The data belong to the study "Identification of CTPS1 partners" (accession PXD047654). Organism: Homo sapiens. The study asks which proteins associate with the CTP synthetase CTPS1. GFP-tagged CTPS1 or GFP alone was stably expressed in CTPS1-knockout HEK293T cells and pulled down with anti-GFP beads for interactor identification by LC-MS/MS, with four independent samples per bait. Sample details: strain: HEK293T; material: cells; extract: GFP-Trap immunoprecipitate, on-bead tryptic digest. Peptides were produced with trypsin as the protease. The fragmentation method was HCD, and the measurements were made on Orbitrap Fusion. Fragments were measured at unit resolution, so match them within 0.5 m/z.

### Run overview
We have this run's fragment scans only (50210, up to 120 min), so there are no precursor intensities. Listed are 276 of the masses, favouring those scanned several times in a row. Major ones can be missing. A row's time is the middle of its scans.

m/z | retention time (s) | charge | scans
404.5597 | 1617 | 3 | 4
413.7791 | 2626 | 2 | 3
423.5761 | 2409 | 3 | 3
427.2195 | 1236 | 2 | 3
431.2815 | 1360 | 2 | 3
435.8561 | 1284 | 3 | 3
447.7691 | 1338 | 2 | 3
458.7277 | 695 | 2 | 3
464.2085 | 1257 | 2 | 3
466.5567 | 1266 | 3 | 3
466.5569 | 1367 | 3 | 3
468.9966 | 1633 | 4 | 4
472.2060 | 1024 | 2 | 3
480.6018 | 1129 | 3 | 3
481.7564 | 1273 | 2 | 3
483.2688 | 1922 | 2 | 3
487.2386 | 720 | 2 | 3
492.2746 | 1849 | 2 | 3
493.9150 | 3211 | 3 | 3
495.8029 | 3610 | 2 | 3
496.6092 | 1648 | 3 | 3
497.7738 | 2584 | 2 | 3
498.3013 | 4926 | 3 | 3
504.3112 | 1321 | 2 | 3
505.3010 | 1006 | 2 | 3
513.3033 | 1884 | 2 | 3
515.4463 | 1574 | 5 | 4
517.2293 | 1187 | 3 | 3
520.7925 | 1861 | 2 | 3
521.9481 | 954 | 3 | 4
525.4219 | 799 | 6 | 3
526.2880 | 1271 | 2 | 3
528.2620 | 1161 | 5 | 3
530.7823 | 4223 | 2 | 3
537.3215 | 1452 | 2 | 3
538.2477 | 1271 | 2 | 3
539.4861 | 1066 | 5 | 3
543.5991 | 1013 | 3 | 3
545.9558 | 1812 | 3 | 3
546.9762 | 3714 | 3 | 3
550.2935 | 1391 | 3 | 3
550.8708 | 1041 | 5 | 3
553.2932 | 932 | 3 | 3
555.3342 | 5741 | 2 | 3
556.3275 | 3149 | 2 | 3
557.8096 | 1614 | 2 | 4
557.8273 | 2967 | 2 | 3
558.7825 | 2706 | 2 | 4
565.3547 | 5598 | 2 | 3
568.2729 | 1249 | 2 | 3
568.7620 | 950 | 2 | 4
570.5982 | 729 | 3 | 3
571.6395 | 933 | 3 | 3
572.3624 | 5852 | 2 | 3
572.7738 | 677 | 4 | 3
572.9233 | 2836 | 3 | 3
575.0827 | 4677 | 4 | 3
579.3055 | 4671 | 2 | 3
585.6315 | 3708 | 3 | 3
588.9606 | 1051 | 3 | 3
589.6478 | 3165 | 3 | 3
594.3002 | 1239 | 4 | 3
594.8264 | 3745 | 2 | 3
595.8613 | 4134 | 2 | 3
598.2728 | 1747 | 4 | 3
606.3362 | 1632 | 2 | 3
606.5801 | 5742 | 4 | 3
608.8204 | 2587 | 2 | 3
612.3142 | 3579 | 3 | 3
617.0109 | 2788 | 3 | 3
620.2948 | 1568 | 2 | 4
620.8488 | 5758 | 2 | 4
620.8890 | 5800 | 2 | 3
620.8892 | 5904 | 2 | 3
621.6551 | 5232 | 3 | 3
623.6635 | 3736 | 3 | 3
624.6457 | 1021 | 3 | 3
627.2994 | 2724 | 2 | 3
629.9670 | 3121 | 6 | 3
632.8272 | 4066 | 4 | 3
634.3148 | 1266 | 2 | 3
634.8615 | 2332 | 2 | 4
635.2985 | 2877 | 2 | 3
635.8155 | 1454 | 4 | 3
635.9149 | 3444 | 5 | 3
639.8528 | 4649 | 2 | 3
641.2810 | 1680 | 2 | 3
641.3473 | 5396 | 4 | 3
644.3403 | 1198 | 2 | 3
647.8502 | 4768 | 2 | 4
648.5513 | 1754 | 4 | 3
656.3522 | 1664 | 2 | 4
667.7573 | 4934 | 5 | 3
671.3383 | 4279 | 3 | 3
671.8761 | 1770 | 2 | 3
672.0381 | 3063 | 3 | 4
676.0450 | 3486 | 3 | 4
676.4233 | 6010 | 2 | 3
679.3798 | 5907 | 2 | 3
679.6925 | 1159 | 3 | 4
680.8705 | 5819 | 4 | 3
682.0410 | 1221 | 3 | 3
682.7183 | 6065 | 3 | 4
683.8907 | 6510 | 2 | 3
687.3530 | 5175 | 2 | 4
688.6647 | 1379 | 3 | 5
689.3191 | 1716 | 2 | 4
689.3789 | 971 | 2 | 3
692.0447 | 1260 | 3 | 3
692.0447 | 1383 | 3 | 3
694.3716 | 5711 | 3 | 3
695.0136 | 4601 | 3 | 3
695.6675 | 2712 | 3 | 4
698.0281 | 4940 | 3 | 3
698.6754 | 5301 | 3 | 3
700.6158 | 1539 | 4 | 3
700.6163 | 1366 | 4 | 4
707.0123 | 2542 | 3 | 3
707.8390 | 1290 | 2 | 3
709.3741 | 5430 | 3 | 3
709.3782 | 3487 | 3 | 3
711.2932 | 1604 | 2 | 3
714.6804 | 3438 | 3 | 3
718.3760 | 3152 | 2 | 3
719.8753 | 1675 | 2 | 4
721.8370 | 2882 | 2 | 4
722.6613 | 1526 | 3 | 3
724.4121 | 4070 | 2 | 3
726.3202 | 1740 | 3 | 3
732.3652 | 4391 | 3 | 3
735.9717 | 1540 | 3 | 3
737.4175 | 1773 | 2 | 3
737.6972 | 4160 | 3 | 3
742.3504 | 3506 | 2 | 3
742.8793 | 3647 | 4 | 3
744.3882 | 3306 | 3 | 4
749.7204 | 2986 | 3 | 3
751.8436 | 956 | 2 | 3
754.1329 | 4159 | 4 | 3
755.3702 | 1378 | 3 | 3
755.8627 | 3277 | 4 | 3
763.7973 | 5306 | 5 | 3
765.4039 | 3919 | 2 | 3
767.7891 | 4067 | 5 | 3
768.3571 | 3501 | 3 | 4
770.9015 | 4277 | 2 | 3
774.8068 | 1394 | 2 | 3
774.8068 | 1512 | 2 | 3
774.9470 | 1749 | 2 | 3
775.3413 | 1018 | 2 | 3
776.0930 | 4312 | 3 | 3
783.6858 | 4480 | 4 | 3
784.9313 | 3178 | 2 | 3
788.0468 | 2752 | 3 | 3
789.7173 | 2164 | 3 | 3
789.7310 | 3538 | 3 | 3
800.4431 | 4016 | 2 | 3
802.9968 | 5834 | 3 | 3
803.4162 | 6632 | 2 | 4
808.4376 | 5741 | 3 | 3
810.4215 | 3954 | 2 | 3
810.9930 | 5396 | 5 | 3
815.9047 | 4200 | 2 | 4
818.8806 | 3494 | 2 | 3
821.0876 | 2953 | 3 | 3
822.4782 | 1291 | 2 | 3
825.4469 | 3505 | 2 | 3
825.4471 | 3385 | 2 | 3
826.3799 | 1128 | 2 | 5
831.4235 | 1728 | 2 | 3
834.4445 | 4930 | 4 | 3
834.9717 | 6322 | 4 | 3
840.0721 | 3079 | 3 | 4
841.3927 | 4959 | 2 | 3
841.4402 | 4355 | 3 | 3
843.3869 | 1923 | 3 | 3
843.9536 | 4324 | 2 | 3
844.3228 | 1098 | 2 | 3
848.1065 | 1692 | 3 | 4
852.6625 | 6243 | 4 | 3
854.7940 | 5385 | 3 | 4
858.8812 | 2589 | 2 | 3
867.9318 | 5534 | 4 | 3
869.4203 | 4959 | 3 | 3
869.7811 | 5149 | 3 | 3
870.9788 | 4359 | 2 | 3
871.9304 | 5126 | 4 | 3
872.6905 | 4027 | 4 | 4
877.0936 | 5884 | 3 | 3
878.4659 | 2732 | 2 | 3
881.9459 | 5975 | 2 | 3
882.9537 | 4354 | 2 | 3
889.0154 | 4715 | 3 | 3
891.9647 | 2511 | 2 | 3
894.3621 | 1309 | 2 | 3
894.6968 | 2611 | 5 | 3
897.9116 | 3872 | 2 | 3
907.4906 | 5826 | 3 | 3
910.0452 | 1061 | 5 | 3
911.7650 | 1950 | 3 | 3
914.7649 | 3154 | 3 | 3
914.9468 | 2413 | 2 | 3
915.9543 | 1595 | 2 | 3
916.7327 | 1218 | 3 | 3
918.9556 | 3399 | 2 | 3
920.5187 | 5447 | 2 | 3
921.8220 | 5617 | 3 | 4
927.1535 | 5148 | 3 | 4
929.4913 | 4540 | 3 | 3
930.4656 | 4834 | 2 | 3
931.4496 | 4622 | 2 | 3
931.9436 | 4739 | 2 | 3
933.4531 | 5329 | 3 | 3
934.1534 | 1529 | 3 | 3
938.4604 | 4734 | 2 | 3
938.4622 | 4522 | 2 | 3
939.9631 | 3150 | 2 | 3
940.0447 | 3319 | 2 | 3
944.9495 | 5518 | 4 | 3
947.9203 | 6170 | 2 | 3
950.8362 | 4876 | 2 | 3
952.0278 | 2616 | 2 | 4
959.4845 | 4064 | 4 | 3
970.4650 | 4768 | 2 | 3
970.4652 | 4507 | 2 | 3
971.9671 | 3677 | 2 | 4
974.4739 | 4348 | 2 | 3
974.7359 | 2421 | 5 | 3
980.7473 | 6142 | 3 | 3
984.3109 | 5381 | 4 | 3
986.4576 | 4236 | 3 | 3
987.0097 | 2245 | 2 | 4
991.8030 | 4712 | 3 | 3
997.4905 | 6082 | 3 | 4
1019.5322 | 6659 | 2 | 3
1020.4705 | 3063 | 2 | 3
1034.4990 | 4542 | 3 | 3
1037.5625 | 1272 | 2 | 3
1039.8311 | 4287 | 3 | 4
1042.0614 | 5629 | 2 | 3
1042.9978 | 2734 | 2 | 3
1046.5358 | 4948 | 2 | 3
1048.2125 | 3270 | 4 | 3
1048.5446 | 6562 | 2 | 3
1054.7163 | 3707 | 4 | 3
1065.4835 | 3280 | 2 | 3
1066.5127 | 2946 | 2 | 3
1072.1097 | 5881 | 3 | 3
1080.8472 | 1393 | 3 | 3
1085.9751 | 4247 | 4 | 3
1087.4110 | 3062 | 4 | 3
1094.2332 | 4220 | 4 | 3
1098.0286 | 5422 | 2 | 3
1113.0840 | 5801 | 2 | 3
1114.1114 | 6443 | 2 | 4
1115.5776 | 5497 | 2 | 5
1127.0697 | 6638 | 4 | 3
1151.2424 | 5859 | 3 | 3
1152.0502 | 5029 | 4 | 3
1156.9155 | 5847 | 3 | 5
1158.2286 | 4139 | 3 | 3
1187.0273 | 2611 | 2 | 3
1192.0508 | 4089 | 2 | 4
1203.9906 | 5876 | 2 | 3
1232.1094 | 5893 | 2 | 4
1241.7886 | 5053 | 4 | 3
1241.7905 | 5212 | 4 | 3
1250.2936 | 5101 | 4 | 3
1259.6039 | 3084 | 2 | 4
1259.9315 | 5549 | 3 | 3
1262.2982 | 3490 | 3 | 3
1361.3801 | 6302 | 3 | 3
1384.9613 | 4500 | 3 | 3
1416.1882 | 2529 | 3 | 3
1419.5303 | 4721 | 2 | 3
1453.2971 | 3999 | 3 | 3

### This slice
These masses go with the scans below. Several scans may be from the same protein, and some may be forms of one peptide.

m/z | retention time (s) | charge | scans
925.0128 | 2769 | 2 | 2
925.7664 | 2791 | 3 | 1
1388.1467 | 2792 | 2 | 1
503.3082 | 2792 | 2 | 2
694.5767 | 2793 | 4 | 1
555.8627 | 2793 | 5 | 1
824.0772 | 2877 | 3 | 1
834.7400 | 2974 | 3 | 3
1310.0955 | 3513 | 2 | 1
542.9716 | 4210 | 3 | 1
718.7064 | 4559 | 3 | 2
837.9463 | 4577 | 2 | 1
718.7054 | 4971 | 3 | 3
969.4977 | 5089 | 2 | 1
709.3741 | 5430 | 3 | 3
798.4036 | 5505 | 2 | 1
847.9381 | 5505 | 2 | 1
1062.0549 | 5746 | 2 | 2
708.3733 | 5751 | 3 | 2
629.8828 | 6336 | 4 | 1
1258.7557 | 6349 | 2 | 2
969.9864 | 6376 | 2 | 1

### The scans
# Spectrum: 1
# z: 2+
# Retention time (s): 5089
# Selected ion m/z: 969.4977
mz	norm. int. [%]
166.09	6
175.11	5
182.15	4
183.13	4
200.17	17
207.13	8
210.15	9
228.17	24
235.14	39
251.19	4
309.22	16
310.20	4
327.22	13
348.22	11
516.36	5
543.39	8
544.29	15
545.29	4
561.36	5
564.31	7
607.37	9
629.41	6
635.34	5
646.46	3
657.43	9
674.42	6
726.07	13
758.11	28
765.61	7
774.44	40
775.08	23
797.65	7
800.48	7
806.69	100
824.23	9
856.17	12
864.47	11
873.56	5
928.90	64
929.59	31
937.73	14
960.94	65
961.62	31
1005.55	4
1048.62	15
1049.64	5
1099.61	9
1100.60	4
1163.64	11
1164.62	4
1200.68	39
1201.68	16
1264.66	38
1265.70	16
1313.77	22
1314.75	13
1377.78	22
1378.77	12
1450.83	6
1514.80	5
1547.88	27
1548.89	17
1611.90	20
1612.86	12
Best match: QVVPHITDAIQEWVM(ox)R
Probability correct: 0.85
Runners-up: QVVPHITDAIQEW(ox)VMR (confidence 0.15)
The doubt is over which residue is modified.
Source protein: CTP synthase 1 (CTPS1, P17812)
Peak assignments, assuming the first:
  175.11 y1
  200.17 a2
  210.15 b2-H2O
  228.17 b2
  309.22 b3-H2O
  327.22 b3
  543.39 b5-H2O
  544.29 b5-NH3
  545.29 b5-NH3 13C
  561.36 b5
  607.37 y4
  646.46 a6
  657.43 b6-NH3
  674.42 b6
  758.11 y12++
  797.65 y13-H2O++
  806.69 y13++
  856.17 y14++
  864.47 y6
  873.56 b8-NH3
  960.94 precursor-H2O++
  961.62 b9
  1048.62 y8
  1049.64 y8 13C
  1163.64 y9
  1164.62 y9 13C
  1264.66 y10
  1265.70 y10 13C
  1313.77 b12-H2O
  1377.78 y11
  1378.77 y11 13C
  1514.80 y12
  1611.90 y13
  1612.86 y13 13C

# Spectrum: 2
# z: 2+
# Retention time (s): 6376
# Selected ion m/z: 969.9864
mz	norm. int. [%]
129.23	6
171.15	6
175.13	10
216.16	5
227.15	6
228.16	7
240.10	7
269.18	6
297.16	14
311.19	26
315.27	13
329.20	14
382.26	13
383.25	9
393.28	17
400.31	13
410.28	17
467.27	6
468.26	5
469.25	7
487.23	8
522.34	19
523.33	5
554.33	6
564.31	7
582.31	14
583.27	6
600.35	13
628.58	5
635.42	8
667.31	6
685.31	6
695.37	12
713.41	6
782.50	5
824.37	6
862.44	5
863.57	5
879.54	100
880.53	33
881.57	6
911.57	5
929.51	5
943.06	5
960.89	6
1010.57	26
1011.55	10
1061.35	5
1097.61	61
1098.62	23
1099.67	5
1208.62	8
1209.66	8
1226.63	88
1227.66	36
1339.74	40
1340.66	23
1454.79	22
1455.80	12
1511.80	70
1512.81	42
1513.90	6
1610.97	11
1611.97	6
Best match: LGGTVGDIESMPFIEAFR
Probability correct: 0.99
Source protein: CTP synthase 1 (CTPS1, P17812)
Peak assignments:
  171.15 b2
  175.13 y1
  228.16 b3
  311.19 b4-H2O
  329.20 b4
  393.28 y3
  400.31 a5
  410.28 b5-H2O
  467.27 b6-H2O
  522.34 y4
  523.33 y4 13C
  582.31 b7-H2O
  583.27 b7-H2O 13C
  600.35 b7
  635.42 y5
  685.31 a8
  695.37 b8-H2O
  713.41 b8
  782.50 y6
  824.37 b9-H2O
  862.44 y7-NH3
  879.54 y7
  880.53 y7 13C
  911.57 b10-H2O
  929.51 b10
  1010.57 y8
  1011.55 y8 13C
  1097.61 y9
  1098.62 y9 13C
  1208.62 y10-H2O
  1209.66 y10-NH3
  1226.63 y10
  1227.66 y10 13C
  1339.74 y11
  1340.66 y11 13C
  1454.79 y12
  1455.80 y12 13C
  1511.80 y13
  1512.81 y13 13C
  1610.97 y14
  1611.97 y14 13C

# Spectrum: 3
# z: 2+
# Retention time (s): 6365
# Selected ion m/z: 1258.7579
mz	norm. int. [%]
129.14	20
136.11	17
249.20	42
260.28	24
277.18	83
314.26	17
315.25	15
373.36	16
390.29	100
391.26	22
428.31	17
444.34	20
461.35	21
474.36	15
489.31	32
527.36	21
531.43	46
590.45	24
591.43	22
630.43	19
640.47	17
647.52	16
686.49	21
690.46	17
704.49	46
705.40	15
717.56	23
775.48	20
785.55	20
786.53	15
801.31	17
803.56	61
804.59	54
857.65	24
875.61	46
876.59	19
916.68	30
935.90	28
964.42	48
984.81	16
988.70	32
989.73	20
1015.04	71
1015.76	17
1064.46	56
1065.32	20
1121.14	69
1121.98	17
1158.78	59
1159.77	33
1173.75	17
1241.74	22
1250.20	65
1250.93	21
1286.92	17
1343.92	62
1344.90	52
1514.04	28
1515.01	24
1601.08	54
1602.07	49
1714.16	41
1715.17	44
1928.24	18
Best match: YILVTGGVISGIGKGIIASSVGTILK
Probability correct: 0.99
Source protein: CTP synthase 1 (CTPS1, P17812)
Peak assignments:
  129.14 y1-H2O
  249.20 a2
  260.28 y2
  277.18 b2
  373.36 y3
  390.29 b3
  391.26 b3 13C
  461.35 a4
  474.36 y4
  489.31 b4
  531.43 y5
  590.45 b5
  630.43 y6
  647.52 b6
  686.49 b7-H2O
  704.49 b7
  705.40 b7 13C
  717.56 y7
  775.48 a8
  785.55 b8-H2O
  801.31 y17++
  803.56 b8
  804.59 y8
  875.61 y9
  876.59 y9 13C
  916.68 b9
  935.90 y20++
  964.42 y21++
  988.70 y10
  989.73 y10 13C
  1015.04 y22++
  1064.46 y23++
  1121.14 y24++
  1158.78 y12
  1159.77 y12 13C
  1173.75 b12
  1250.20 precursor-H2O++
  1286.92 y13
  1343.92 y14
  1344.90 y14 13C
  1514.04 y16
  1515.01 y16 13C
  1601.08 y17
  1602.07 y17 13C
  1714.16 y18
  1715.17 y18 13C

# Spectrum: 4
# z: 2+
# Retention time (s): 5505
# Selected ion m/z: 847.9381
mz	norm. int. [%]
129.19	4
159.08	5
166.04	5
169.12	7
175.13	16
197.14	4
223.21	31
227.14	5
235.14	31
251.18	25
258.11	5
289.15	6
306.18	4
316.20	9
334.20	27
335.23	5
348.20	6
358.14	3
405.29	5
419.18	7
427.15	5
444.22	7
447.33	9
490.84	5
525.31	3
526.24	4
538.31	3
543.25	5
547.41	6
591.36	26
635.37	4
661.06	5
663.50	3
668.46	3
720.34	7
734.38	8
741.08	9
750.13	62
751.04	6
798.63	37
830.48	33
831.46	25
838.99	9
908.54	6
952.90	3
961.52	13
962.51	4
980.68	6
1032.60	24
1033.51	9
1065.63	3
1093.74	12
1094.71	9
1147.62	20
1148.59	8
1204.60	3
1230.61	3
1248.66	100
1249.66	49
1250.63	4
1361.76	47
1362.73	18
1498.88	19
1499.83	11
Best match: VPHITDAIQEWVMR
Probability correct: 0.99
Source protein: CTP synthase 1 (CTPS1, P17812)
Peak assignments:
  159.08 imm. W
  169.12 a2
  175.13 y1
  197.14 b2
  289.15 y2-NH3
  316.20 b3-H2O
  334.20 b3
  405.29 y3
  447.33 b4
  591.36 y4
  635.37 a6
  663.50 b6
  720.34 y5
  734.38 b7
  741.08 y12-H2O++
  750.13 y12++
  798.63 y13++
  830.48 y6-H2O
  838.99 precursor-H2O++
  961.52 y7
  962.51 y7 13C
  1032.60 y8
  1033.51 y8 13C
  1147.62 y9
  1148.59 y9 13C
  1230.61 y10-H2O
  1248.66 y10
  1249.66 y10 13C
  1361.76 y11
  1362.73 y11 13C
  1498.88 y12
  1499.83 y12 13C

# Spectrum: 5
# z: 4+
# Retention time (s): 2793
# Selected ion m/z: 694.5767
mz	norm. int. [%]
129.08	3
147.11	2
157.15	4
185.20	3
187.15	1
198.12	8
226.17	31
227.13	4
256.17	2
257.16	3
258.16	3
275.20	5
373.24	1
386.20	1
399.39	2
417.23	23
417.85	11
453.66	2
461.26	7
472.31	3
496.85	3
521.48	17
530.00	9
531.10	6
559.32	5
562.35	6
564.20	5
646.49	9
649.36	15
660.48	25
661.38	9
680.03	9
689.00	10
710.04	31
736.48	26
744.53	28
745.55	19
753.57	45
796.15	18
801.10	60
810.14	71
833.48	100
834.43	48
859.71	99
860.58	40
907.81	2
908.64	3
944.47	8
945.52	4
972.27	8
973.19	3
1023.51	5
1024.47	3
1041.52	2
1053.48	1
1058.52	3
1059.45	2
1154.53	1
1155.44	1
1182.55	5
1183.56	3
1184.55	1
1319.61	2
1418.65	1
Best match: RENFC(gsh)NIHVSLVPQPSSTGEQK
Probability correct: 0.80
Source protein: CTP synthase 1 (CTPS1, P17812), if the peptide is right
Peak assignments:
  147.11 y1
  257.16 y2-H2O
  275.20 y2
  417.23 y8++
  461.26 y4
  530.00 y10++
  562.35 y5
  649.36 y6
  660.48 b8++
  710.04 b9++ or b16+++
  736.48 y7
  753.57 b10++
  801.10 b11-H2O++
  810.14 b11++
  833.48 y8
  834.43 y8 13C
  859.71 b12++
  944.47 y9-NH3
  945.52 y9-NH3 13C
  972.27 b14++
  1058.52 y10
  1059.45 y10 13C
  1182.55 b7
  1183.56 b7 13C
  1319.61 b8
  1418.65 b9

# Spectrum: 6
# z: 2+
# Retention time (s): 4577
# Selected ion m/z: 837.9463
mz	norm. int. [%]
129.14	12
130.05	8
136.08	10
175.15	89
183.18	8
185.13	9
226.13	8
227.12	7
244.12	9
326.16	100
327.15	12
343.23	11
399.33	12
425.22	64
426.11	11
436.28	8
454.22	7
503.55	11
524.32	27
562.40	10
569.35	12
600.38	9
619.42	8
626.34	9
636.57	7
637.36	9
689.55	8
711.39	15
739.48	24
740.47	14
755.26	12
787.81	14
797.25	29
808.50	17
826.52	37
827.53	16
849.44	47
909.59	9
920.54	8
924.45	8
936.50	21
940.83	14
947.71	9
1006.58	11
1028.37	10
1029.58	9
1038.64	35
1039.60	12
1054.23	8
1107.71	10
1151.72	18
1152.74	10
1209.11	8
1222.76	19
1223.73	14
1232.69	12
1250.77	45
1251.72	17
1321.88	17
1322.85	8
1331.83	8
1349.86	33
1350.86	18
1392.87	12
Best match: ELRGLGLSPDLVVC(triox)R
Probability correct: 0.90
Source protein: CTP synthase 1 (CTPS1, P17812)
Peak assignments:
  175.15 y1
  226.13 b2-NH3
  326.16 y2
  399.33 b3
  425.22 y3
  426.11 y3 13C
  524.32 y4
  569.35 b5
  619.42 y5-H2O
  626.34 b6
  637.36 y5
  739.48 b7
  740.47 b7 13C
  808.50 b8-H2O
  826.52 b8
  827.53 b8 13C
  849.44 y7
  936.50 y8
  1038.64 b10
  1039.60 b10 13C
  1151.72 b11
  1152.74 b11 13C
  1222.76 a12
  1232.69 b12-H2O
  1250.77 b12
  1251.72 b12 13C
  1321.88 a13
  1331.83 b13-H2O
  1349.86 b13
  1350.86 b13 13C

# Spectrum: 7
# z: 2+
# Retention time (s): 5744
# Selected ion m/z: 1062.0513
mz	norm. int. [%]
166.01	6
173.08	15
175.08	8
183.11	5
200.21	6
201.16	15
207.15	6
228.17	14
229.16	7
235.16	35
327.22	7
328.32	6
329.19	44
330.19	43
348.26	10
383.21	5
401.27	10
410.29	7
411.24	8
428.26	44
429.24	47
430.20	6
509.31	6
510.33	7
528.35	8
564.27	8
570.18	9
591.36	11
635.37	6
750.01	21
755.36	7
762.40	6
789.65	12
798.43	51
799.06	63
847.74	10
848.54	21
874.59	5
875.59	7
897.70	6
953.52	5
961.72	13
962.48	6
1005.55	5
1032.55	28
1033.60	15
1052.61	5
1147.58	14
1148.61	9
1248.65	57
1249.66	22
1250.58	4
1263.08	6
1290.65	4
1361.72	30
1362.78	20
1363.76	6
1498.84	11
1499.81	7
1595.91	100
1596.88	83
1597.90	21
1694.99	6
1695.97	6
Relative to scan 4, this peptide measures about 428.23 Da heavier. The peaks in common include scan 4's y4, y8, y9, y10, y11, y12, y12++ and y13++. Moved by the same mass: scan 4's b3 to 762.40 (b7 here), b4 to 875.59 (b8 here).
Best match: TVQ(deam)VVPHITDAIQEWVMR
Probability correct: 0.95
Source protein: CTP synthase 1 (CTPS1, P17812)
Peak assignments:
  173.08 a2
  175.08 y1
  183.11 b2-H2O
  201.16 b2
  401.27 a4
  411.24 b4-H2O
  429.24 b4
  430.20 b4 13C
  510.33 b5-H2O
  528.35 b5
  591.36 y4
  750.01 y12++
  762.40 b7
  789.65 y13-H2O++
  798.43 y13++
  848.54 y6
  875.59 b8
  897.70 y15++
  1032.55 y8
  1033.60 y8 13C
  1147.58 y9
  1148.61 y9 13C
  1248.65 y10
  1249.66 y10 13C
  1361.72 y11
  1362.78 y11 13C
  1498.84 y12
  1499.81 y12 13C
  1595.91 y13
  1596.88 y13 13C
  1694.99 y14
  1695.97 y14 13C

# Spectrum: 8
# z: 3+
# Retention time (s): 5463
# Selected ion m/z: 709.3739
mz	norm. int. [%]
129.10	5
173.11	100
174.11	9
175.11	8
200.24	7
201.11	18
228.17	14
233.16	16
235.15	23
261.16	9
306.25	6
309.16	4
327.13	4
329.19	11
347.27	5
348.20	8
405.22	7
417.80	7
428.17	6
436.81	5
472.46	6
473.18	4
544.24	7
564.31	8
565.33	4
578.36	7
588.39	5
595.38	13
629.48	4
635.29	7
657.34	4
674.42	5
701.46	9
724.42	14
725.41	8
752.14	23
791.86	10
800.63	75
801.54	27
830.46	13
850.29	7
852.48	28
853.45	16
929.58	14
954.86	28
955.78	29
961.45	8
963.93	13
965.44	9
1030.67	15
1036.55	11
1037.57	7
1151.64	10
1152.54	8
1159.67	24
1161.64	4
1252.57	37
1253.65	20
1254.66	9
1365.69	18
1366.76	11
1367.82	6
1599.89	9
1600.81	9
Relative to scan 4, the neutral mass is about 431.24 Da heavier. The peaks in common include scan 4's y1 and y3. Shifted by that mass: that scan's y5 to 1151.64 (y9 here).
Best match: TVQVVPHITDAIQEW(kyn)VMR
Probability correct: 0.90
Source protein: CTP synthase 1 (CTPS1, P17812)
Peak assignments:
  173.11 a2
  175.11 y1
  201.11 b2
  306.25 y2
  329.19 b3
  405.22 y3
  428.17 b4
  578.36 y4-NH3
  595.38 y4
  674.42 y11-H2O++
  724.42 y5
  725.41 y5 13C
  752.14 y12++
  791.86 y13-NH3++ or y13-H2O++
  800.63 y13++
  850.29 y14++
  852.48 y6
  853.45 y6 13C
  963.93 y16++
  965.44 y7
  1036.55 y8
  1037.57 y8 13C
  1151.64 y9
  1152.54 y9 13C
  1161.64 b11
  1252.57 y10
  1253.65 y10 13C
  1365.69 y11
  1366.76 y11 13C
  1599.89 y13
  1600.81 y13 13C

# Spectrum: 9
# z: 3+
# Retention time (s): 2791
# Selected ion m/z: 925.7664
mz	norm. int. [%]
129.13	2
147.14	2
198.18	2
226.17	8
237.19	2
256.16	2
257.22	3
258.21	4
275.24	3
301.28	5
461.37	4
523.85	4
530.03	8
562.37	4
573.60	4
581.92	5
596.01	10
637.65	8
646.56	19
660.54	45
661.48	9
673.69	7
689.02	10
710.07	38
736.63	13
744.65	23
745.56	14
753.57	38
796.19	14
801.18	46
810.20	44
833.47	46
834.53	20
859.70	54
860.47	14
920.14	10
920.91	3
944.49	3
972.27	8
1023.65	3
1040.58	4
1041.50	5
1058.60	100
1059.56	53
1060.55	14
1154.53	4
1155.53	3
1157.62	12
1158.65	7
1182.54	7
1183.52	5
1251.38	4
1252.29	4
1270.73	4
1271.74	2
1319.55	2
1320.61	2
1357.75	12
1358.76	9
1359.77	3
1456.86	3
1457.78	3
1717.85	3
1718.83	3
Best match: RENFC(gsh)NIHVSLVPQPSSTGEQK
Probability correct: 0.80
Source protein: CTP synthase 1 (CTPS1, P17812), if the peptide is right
Peak assignments:
  147.14 y1
  257.22 y2-H2O
  275.24 y2
  461.37 y4
  530.03 y10++
  562.37 y5
  660.54 b8++
  710.07 b9++ or b16+++
  744.65 b10-H2O++
  753.57 b10++
  801.18 b11-H2O++
  810.20 b11++
  833.47 y8
  834.53 y8 13C
  859.70 b12++
  920.14 precursor-H2O+++
  944.49 y9-NH3
  972.27 b14++
  1040.58 y10-H2O
  1058.60 y10
  1059.56 y10 13C
  1154.53 a7
  1157.62 y11
  1158.65 y11 13C
  1182.54 b7
  1183.52 b7 13C
  1251.38 b20++
  1270.73 y12
  1271.74 y12 13C
  1319.55 b8
  1320.61 b8 13C
  1357.75 y13
  1358.76 y13 13C
  1456.86 y14
  1457.78 y14 13C
  1717.85 b12
  1718.83 b12 13C

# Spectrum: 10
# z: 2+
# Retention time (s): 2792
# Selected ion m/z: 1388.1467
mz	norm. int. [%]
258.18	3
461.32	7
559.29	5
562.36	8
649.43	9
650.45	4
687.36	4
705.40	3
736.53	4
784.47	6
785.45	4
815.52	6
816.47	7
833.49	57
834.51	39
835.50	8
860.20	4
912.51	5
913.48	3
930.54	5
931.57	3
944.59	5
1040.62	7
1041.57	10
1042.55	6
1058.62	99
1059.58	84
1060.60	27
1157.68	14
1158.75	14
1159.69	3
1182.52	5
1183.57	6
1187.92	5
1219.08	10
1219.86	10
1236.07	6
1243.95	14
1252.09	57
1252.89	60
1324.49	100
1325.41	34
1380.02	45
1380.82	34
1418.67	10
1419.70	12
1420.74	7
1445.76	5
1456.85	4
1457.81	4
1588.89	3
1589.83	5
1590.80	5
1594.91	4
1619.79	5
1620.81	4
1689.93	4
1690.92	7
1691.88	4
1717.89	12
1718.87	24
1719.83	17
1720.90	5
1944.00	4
Best match: no peptide assigned

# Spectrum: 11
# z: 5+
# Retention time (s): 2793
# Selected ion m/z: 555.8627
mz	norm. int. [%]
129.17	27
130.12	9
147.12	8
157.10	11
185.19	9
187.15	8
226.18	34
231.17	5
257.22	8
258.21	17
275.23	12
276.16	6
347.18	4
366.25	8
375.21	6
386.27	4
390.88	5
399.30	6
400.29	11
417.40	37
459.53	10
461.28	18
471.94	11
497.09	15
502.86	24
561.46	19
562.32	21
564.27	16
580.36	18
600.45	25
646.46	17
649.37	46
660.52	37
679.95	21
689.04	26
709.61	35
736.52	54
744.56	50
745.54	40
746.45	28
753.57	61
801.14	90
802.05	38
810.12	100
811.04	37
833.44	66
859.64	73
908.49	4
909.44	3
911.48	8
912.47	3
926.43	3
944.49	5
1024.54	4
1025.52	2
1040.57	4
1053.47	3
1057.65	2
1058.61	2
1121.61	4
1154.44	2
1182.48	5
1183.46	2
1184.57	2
Best match: RENFC(gsh)NIHVSLVPQPSSTGEQK
Probability correct: 0.85
Source protein: CTP synthase 1 (CTPS1, P17812)
Peak assignments:
  129.17 a1 or y1-H2O
  147.12 y1
  231.17 y4++
  257.22 y2-H2O
  258.21 a2 or y2-NH3
  275.23 y2
  386.27 y3-H2O
  400.29 b3
  417.40 y8++
  461.28 y4
  562.32 y5
  649.37 y6
  660.52 b8++
  709.61 b16+++ or b9++
  736.52 y7
  753.57 b10++
  801.14 b11-H2O++
  810.12 b11++
  833.44 y8
  859.64 b12++
  911.48 y17++
  944.49 y9-NH3
  1040.57 y10-H2O
  1058.61 y10
  1182.48 b7
  1183.46 b7 13C

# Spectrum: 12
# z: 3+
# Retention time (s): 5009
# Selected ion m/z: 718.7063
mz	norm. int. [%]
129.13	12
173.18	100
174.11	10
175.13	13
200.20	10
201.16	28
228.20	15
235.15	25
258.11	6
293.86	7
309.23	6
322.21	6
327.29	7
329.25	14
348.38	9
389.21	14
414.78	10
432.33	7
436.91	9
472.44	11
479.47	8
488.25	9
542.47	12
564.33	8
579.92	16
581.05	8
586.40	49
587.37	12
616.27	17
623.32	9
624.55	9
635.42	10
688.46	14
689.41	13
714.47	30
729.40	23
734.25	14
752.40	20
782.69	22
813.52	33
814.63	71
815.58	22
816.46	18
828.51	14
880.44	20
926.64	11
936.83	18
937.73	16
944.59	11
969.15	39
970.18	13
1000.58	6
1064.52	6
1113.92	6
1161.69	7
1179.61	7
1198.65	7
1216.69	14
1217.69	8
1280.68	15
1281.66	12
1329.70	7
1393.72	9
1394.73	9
Compared with scan 8, the neutral mass is about 28.00 Da heavier. The peaks in common include scan 8's b2, b3, b11 and y1. Moved by the same mass: that scan's y4 to 623.32, y5 to 752.40, y6 to 880.44, y8 to 1064.52, y9 to 1179.61.
Best match: TVQVVPHITDAIQEW(diox)VMR
Probability correct: 0.50
Runners-up: TVQVVPHITDAIQEWVM(diox)R (confidence 0.35)
The doubt is over which residue is modified.
Source protein: CTP synthase 1 (CTPS1, P17812)
Peak assignments, assuming the first:
  173.18 a2
  175.13 y1
  201.16 b2
  329.25 b3
  479.47 b9-H2O++
  488.25 b9++
  623.32 y4
  624.55 b6
  688.46 y11-H2O++
  752.40 y5
  814.63 y13++
  880.44 y6
  1064.52 y8
  1161.69 b11
  1179.61 y9
  1280.68 y10
  1281.66 y10 13C
  1393.72 y11
  1394.73 y11 13C

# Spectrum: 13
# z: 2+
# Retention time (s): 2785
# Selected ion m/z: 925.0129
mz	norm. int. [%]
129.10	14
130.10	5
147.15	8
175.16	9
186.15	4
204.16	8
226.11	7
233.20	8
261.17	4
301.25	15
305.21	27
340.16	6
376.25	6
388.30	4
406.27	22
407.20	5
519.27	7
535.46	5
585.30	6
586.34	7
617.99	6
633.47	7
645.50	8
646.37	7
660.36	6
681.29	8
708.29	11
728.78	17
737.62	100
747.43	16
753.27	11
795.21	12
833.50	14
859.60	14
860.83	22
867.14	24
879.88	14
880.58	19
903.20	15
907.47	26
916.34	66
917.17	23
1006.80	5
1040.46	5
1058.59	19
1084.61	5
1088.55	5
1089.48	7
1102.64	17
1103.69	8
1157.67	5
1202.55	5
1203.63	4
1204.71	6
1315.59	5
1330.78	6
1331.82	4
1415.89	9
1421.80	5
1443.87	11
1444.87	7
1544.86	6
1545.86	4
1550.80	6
Best match: FLDIRLTKDNNLTTGK
Probability correct: 0.99
Source protein: CTP synthase 1 (CTPS1, P17812)
Peak assignments:
  129.10 y1-H2O
  147.15 y1
  186.15 y2-H2O
  204.16 y2
  233.20 a2
  261.17 b2
  305.21 y3
  376.25 b3
  388.30 y4-H2O
  406.27 y4
  407.20 y4 13C
  519.27 y5
  633.47 y6
  645.50 b5
  681.29 y12++
  737.62 y13++
  747.43 y7
  795.21 y14++
  859.60 b7
  916.34 precursor-H2O++
  1084.61 b9-H2O
  1102.64 b9
  1103.69 b9 13C
  1204.71 y11
  1330.78 b11
  1331.82 b11 13C
  1443.87 b12
  1444.87 b12 13C
  1544.86 b13
  1545.86 b13 13C

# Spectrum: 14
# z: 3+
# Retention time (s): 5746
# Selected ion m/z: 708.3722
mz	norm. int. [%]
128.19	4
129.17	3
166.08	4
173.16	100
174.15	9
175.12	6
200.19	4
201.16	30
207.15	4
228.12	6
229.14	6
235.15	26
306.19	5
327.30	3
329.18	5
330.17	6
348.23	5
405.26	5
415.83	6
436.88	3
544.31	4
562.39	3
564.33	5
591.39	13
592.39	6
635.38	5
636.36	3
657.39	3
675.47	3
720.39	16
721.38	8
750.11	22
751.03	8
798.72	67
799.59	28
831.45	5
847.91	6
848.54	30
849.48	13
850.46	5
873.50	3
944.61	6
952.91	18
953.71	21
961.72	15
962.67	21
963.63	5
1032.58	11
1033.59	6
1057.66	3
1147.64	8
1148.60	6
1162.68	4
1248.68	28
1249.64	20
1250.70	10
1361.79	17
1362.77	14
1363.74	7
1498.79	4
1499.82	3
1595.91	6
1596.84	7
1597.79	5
Best match: TVQVVPHITDAIQ(deam)EWVMR
Probability correct: 0.50
Runners-up: TVQ(deam)VVPHITDAIQEWVMR (confidence 0.45)
The doubt is over which residue is modified.
Source protein: CTP synthase 1 (CTPS1, P17812)
Peak assignments, assuming the first:
  173.16 a2
  201.16 b2
  306.19 y2
  329.18 b3
  405.26 y3
  591.39 y4
  592.39 y4 13C
  720.39 y5
  721.38 y5 13C
  798.72 y13++
  831.45 y6-H2O
  848.54 y14++
  849.48 y6
  850.46 y6 13C
  944.61 y7-H2O

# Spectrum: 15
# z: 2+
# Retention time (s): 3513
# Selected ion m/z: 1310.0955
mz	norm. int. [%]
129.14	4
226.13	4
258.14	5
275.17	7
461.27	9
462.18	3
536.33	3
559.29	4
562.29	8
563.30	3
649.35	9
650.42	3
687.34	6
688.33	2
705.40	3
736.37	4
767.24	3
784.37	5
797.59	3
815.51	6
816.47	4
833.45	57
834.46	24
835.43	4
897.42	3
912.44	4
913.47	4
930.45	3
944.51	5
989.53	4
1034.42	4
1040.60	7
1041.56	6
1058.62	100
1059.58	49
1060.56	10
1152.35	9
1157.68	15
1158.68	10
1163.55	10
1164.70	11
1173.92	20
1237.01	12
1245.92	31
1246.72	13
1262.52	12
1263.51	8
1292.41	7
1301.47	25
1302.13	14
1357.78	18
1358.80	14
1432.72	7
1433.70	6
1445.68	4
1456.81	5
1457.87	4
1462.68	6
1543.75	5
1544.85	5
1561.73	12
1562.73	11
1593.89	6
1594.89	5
Against scan 11, this peptide measures about 156.10 Da lighter. The peaks in common include that scan's y2, y4, y5, y6, y7, y8 and y10.
Best match: ENFC(gsh)NIHVSLVPQPSSTGEQK
Probability correct: 0.85
Source protein: CTP synthase 1 (CTPS1, P17812)
Peak assignments:
  129.14 y1-H2O
  226.13 b2-H2O
  258.14 y2-NH3
  275.17 y2
  461.27 y4
  462.18 y4 13C
  562.29 y5
  563.30 y5 13C
  649.35 y6
  650.42 y6 13C
  736.37 y7
  797.59 y15++
  815.51 y8-H2O
  833.45 y8
  834.46 y8 13C
  913.47 b5
  944.51 y9-NH3
  1040.60 y10-H2O
  1058.62 y10
  1059.58 y10 13C
  1157.68 y11
  1158.68 y11 13C
  1163.55 b7
  1245.92 y20++
  1262.52 b8
  1263.51 b8 13C
  1301.47 precursor-H2O++
  1357.78 y13
  1358.80 y13 13C
  1445.68 b10-NH3
  1456.81 y14
  1457.87 y14 13C
  1462.68 b10
  1543.75 b11-H2O
  1544.85 b11-NH3
  1561.73 b11
  1562.73 b11 13C
  1593.89 y15
  1594.89 y15 13C

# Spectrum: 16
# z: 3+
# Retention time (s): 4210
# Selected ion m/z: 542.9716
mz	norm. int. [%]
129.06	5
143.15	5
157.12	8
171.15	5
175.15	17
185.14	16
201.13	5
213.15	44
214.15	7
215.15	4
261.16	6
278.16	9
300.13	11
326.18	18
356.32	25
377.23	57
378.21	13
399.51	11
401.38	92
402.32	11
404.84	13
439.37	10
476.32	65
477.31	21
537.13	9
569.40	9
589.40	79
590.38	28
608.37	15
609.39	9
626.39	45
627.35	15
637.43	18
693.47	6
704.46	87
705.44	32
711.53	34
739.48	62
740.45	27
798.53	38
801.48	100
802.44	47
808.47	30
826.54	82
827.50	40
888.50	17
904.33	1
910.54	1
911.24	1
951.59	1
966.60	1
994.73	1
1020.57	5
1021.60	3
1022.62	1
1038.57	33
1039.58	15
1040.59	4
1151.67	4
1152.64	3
Compared with scan 6, the neutral mass is about 47.99 Da lighter. The peaks in common include that scan's b5, b6, b7, b8, b10, b11 and y1. Shifted by that mass: scan 6's y2 to 278.16, y3 to 377.23, y4 to 476.32, y5 to 589.40, y7 to 801.48.
Best match: ELRGLGLSPDLVVCR
Probability correct: 0.99
Source protein: CTP synthase 1 (CTPS1, P17812)
Peak assignments:
  157.12 y1-H2O
  175.15 y1
  261.16 y2-NH3
  278.16 y2
  377.23 y3
  378.21 y3 13C
  401.38 y7++
  404.84 b8-H2O++
  476.32 y4
  477.31 y4 13C
  537.13 precursor-H2O+++
  569.40 b5
  589.40 y5
  590.38 y5 13C
  608.37 b6-H2O
  626.39 b6
  627.35 b6 13C
  704.46 y6
  705.44 y6 13C
  739.48 b7
  740.45 b7 13C
  801.48 y7
  802.44 y7 13C
  808.47 b8-H2O
  826.54 b8
  827.50 b8 13C
  888.50 y8
  1020.57 b10-H2O
  1038.57 b10
  1039.58 b10 13C
  1151.67 b11

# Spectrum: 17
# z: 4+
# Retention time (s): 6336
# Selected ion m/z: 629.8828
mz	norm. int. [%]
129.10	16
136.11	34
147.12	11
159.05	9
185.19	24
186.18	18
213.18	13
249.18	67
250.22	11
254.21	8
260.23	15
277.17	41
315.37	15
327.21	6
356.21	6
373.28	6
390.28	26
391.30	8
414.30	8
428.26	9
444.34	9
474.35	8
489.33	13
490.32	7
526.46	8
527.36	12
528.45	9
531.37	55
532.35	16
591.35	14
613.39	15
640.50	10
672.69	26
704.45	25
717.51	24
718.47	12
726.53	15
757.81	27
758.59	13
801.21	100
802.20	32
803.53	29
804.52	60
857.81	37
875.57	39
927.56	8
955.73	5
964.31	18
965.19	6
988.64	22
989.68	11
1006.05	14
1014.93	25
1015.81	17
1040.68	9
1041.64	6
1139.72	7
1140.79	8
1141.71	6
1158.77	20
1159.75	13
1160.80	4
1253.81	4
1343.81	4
Same neutral mass as scan 3, at another charge and at about the same time. Recurring here: scan 3's y8, y9, y10, y12, y14, y17++, y21++ and y22++.
Best match: YILVTGGVISGIGKGIIASSVGTILK
Probability correct: 0.99
Source protein: CTP synthase 1 (CTPS1, P17812)
Peak assignments:
  129.10 y1-H2O
  136.11 imm. Y
  147.12 y1
  249.18 a2
  260.23 y2
  277.17 b2
  356.21 y3-NH3
  373.28 y3
  390.28 b3
  391.30 b3 13C
  474.35 y4
  489.33 b4
  531.37 y5
  532.35 y5 13C
  613.39 y6-NH3
  672.69 y14++
  704.45 b7
  717.51 y7
  718.47 y7 13C
  757.81 y16++
  801.21 y17++
  803.53 b8
  804.52 y8
  857.81 y18++
  875.57 y9
  964.31 y21++
  988.64 y10
  989.68 y10 13C
  1014.93 y22++
  1140.79 y12-H2O
  1158.77 y12
  1159.75 y12 13C
  1343.81 y14

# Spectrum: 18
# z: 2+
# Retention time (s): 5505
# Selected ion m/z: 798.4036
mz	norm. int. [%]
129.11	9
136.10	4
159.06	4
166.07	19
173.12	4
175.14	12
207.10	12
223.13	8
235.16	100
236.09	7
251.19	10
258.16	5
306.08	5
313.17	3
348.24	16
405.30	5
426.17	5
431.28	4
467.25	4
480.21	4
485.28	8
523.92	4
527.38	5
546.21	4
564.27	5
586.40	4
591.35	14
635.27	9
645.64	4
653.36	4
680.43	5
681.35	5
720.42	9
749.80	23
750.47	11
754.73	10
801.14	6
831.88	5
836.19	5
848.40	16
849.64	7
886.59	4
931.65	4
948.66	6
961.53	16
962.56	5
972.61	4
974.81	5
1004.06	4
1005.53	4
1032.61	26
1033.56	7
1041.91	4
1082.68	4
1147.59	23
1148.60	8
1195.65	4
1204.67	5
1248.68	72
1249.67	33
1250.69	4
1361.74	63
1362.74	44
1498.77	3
Against scan 4, the neutral mass is about 99.07 Da lighter. The peaks in common include that scan's y5, y7, y8, y9, y10, y11, y12 and y12++. Moved by the same mass: scan 4's b3 to 235.16 (b2 here), b4 to 348.24 (b3 here), b6 to 564.27 (b5 here), b7 to 635.27 (b6 here).
Best match: PHITDAIQEWVMR
Probability correct: 0.99
Source protein: CTP synthase 1 (CTPS1, P17812)
Peak assignments:
  159.06 imm. W
  175.14 y1
  207.10 a2
  235.16 b2
  306.08 y2
  348.24 b3
  405.30 y3
  431.28 b4-H2O
  546.21 b5-H2O
  564.27 b5
  591.35 y4
  635.27 b6
  720.42 y5
  749.80 y12++
  848.40 y6
  961.53 y7
  962.56 y7 13C
  1005.53 b9
  1032.61 y8
  1033.56 y8 13C
  1147.59 y9
  1148.60 y9 13C
  1248.68 y10
  1249.67 y10 13C
  1361.74 y11
  1362.74 y11 13C
  1498.77 y12

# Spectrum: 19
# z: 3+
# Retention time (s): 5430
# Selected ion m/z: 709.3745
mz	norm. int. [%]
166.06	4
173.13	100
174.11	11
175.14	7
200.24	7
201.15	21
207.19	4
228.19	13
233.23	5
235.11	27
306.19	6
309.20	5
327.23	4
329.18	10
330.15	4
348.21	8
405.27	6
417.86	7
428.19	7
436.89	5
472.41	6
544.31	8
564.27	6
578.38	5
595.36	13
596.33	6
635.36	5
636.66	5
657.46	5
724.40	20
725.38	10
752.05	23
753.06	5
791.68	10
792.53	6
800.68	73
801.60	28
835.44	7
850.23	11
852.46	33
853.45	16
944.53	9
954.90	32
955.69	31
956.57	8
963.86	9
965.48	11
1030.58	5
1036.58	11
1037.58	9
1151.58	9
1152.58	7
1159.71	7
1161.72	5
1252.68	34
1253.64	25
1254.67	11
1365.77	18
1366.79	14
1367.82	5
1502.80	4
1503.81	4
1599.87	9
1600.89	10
The same precursor as scan 8. Shared peaks include scan 8's y9, y10, y11, y12++, y13, y13++, y14++ and y16++.
Best match: TVQVVPHITDAIQEW(kyn)VMR
Probability correct: 0.90
Source protein: CTP synthase 1 (CTPS1, P17812)
Peak assignments:
  173.13 a2
  201.15 b2
  306.19 y2
  329.18 b3
  405.27 y3
  428.19 b4
  578.38 y4-NH3
  595.36 y4
  596.33 y4 13C
  724.40 y5
  725.38 y5 13C
  752.05 y12++
  791.68 y13-H2O++
  800.68 y13++
  835.44 y6-NH3
  850.23 y14++
  852.46 y6
  853.45 y6 13C
  963.86 y16++
  965.48 y7
  1036.58 y8
  1037.58 y8 13C
  1151.58 y9
  1152.58 y9 13C
  1161.72 b11
  1252.68 y10
  1253.64 y10 13C
  1365.77 y11
  1366.79 y11 13C
  1502.80 y12
  1599.87 y13
  1600.89 y13 13C

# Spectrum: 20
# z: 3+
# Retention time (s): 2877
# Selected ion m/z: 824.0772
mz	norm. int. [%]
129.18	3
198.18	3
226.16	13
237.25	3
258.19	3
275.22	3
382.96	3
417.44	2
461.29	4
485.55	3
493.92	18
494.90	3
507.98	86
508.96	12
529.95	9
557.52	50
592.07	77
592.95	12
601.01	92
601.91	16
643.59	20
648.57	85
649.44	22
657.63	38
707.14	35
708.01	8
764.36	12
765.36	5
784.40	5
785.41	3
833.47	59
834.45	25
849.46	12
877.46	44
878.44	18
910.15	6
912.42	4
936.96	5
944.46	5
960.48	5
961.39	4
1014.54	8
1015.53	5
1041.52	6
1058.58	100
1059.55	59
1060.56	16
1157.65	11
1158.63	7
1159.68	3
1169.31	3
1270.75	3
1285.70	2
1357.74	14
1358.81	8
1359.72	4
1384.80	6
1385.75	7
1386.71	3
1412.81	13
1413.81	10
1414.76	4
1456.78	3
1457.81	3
Relative to scan 11, this peptide measures about 305.07 Da lighter. Shared peaks include scan 11's y2, y4, y8, y8++ and y10. Moved by the same mass, divided by the ion's charge: that scan's b7 to 877.46, b8++ to 507.98, b10++ to 601.01, b11++ to 657.63, b12++ to 707.14.
Best match: RENFCNIHVSLVPQPSSTGEQK
Probability correct: 0.99
Source protein: CTP synthase 1 (CTPS1, P17812)
Peak assignments:
  275.22 y2
  382.96 b6++
  417.44 y8++
  461.29 y4
  507.98 b8++
  529.95 y10++
  557.52 b9++
  601.01 b10++
  648.57 b11-H2O++
  657.63 b11++
  707.14 b12++
  764.36 b6
  765.36 b6 13C
  833.47 y8
  834.45 y8 13C
  849.46 a7
  877.46 b7
  878.44 b7 13C
  944.46 y9-NH3
  1014.54 b8
  1015.53 b8 13C
  1041.52 y10-NH3
  1058.58 y10
  1059.55 y10 13C
  1157.65 y11 or y21++
  1270.75 y12
  1357.74 y13
  1358.81 y13 13C
  1412.81 b12
  1413.81 b12 13C
  1456.78 y14
  1457.81 y14 13C

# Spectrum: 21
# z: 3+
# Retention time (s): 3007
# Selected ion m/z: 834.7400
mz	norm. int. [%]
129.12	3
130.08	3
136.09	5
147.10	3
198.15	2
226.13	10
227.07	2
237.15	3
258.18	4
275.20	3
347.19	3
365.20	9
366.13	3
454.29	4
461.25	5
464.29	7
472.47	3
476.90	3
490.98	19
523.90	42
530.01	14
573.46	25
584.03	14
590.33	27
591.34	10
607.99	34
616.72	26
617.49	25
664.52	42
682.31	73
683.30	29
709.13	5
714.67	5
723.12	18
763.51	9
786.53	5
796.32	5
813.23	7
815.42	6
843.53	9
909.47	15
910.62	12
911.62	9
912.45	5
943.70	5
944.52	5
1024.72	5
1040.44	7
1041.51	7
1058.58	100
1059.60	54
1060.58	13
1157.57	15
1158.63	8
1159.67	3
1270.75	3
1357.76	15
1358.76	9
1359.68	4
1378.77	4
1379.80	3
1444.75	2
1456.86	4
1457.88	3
Compared with scan 20, this peptide measures about 31.99 Da heavier. The peaks in common include that scan's y2, y4, y10, y10++, y12, y13 and y14. Moved by the same mass, divided by the ion's charge: scan 20's b6 to 796.32, b7 to 909.47, b8++ to 523.90, b9++ to 573.46, b10++ to 616.72.
Best match: RENFC(diox)NIHVSLVPQPSSTGEQK
Probability correct: 0.80
Source protein: CTP synthase 1 (CTPS1, P17812), if the peptide is right
Peak assignments:
  147.10 y1
  275.20 y2
  461.25 y4
  523.90 b8++
  530.01 y10++
  573.46 b9++
  607.99 y17+++
  616.72 b10++
  664.52 b11-H2O++
  682.31 b5
  683.30 b5 13C
  723.12 b12++
  796.32 b6
  815.42 y8-H2O
  909.47 b7
  944.52 y9-NH3
  1058.58 y10
  1059.60 y10 13C
  1157.57 y11
  1158.63 y11 13C
  1270.75 y12
  1357.76 y13
  1358.76 y13 13C
  1444.75 b12
  1456.86 y14
  1457.88 y14 13C

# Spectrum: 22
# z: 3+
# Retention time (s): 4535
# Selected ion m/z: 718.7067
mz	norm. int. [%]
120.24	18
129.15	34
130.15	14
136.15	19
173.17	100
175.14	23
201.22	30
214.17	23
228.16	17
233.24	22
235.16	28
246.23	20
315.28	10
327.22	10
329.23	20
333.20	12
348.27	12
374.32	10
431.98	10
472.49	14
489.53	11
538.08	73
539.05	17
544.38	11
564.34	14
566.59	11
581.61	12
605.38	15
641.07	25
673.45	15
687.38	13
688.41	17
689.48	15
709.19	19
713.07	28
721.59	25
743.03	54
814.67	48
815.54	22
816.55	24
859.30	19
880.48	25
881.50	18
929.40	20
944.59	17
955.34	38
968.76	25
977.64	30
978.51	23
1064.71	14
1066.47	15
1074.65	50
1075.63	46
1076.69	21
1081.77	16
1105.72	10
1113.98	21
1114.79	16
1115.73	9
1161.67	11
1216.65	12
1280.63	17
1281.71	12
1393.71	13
Against scan 19, this peptide measures about 28.00 Da heavier. The peaks in common include that scan's b2, b3 and b11. Moved by the same mass, divided by the ion's charge: that scan's y6 to 880.48, y8 to 1064.71, y10 to 1280.63, y11 to 1393.71, y13++ to 814.67.
Best match: TVQVVPHITDAIQEW(diox)VMR
Probability correct: 0.70
Runners-up: TVQVVPHITDAIQEWVM(diox)R (confidence 0.20)
The doubt is over which residue is modified.
Source protein: CTP synthase 1 (CTPS1, P17812)
Peak assignments, assuming the first:
  173.17 a2
  175.14 y1
  201.22 b2
  329.23 b3
  581.61 b11++ or y9-H2O++
  605.38 y4-H2O
  641.07 y10++
  713.07 precursor-H2O+++
  814.67 y13++
  880.48 y6
  881.50 y6 13C
  977.64 y16++
  1064.71 y8
  1161.67 b11
  1280.63 y10
  1281.71 y10 13C
  1393.71 y11

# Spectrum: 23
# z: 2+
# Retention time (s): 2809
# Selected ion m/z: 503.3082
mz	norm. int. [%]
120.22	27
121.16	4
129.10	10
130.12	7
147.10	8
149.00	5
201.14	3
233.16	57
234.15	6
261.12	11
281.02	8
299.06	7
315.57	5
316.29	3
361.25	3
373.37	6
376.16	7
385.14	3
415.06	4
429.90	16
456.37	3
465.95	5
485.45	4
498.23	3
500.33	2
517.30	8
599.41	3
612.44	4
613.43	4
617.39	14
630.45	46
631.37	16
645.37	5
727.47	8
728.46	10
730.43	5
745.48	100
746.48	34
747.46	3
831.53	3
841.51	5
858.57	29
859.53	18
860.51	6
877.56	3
Relative to scan 13, the neutral mass is about 843.41 Da lighter. Shared peaks include scan 13's b2, b3, b5, b7 and y1. Shifted by that mass, divided by the ion's charge: that scan's y11 to 361.25 (y3 here), y14++ to 373.37 (y6++ here).
Best match: FLDIRLTK
Probability correct: 0.99
Source protein: CTP synthase 1 (CTPS1, P17812)
Peak assignments:
  129.10 y1-H2O
  147.10 y1
  233.16 a2
  261.12 b2
  361.25 y3
  373.37 y6++
  376.16 b3
  429.90 y7++
  500.33 y4-NH3
  517.30 y4
  612.44 y5-H2O
  617.39 a5
  630.45 y5
  631.37 y5 13C
  645.37 b5
  727.47 y6-H2O
  728.46 y6-NH3
  730.43 a6
  745.48 y6
  746.48 y6 13C
  831.53 a7
  858.57 y7
  859.53 b7
  860.51 b7 13C

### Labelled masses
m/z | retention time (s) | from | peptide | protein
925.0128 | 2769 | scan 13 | FLDIRLTKDNNLTTGK | CTPS1
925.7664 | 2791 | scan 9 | RENFC(gsh)NIHVSLVPQPSSTGEQK (uncertain) | CTPS1, if the peptide is right
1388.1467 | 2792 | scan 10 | unknown | -
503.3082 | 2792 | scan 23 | FLDIRLTK | CTPS1
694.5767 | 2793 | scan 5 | RENFC(gsh)NIHVSLVPQPSSTGEQK (uncertain) | CTPS1, if the peptide is right
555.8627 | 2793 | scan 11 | RENFC(gsh)NIHVSLVPQPSSTGEQK | CTPS1
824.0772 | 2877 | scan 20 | RENFCNIHVSLVPQPSSTGEQK | CTPS1
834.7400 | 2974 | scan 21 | RENFC(diox)NIHVSLVPQPSSTGEQK (uncertain) | CTPS1, if the peptide is right
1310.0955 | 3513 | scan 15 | ENFC(gsh)NIHVSLVPQPSSTGEQK | CTPS1
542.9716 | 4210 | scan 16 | ELRGLGLSPDLVVCR | CTPS1
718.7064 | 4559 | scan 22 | TVQVVPHITDAIQEW(diox)VMR (site uncertain) | CTPS1
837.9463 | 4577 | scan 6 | ELRGLGLSPDLVVC(triox)R | CTPS1
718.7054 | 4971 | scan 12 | TVQVVPHITDAIQEW(diox)VMR (site uncertain) | CTPS1
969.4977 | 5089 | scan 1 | QVVPHITDAIQEWVM(ox)R (site uncertain) | CTPS1
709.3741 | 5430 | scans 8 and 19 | TVQVVPHITDAIQEW(kyn)VMR | CTPS1
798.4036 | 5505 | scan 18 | PHITDAIQEWVMR | CTPS1
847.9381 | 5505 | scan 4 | VPHITDAIQEWVMR | CTPS1
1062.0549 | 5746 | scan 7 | TVQ(deam)VVPHITDAIQEWVMR | CTPS1
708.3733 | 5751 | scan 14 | TVQVVPHITDAIQ(deam)EWVMR (site uncertain) | CTPS1
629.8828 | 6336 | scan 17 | YILVTGGVISGIGKGIIASSVGTILK | CTPS1
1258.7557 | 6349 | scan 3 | YILVTGGVISGIGKGIIASSVGTILK | CTPS1
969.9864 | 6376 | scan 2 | LGGTVGDIESMPFIEAFR | CTPS1

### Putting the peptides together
- Scans 1, 2, 3, 4, 6, 7, 8, 11, 12, 13, 14, 15, 16, 17, 18, 19, 20, 22 and 23: 11 peptides of CTP synthase 1 (CTPS1, P17812). These scans cover residues 3-28, 77-92, 110-127, 147-164, 172-193 and 203-217 of its 591 residues. Scans 5, 9 and 21 may belong here too.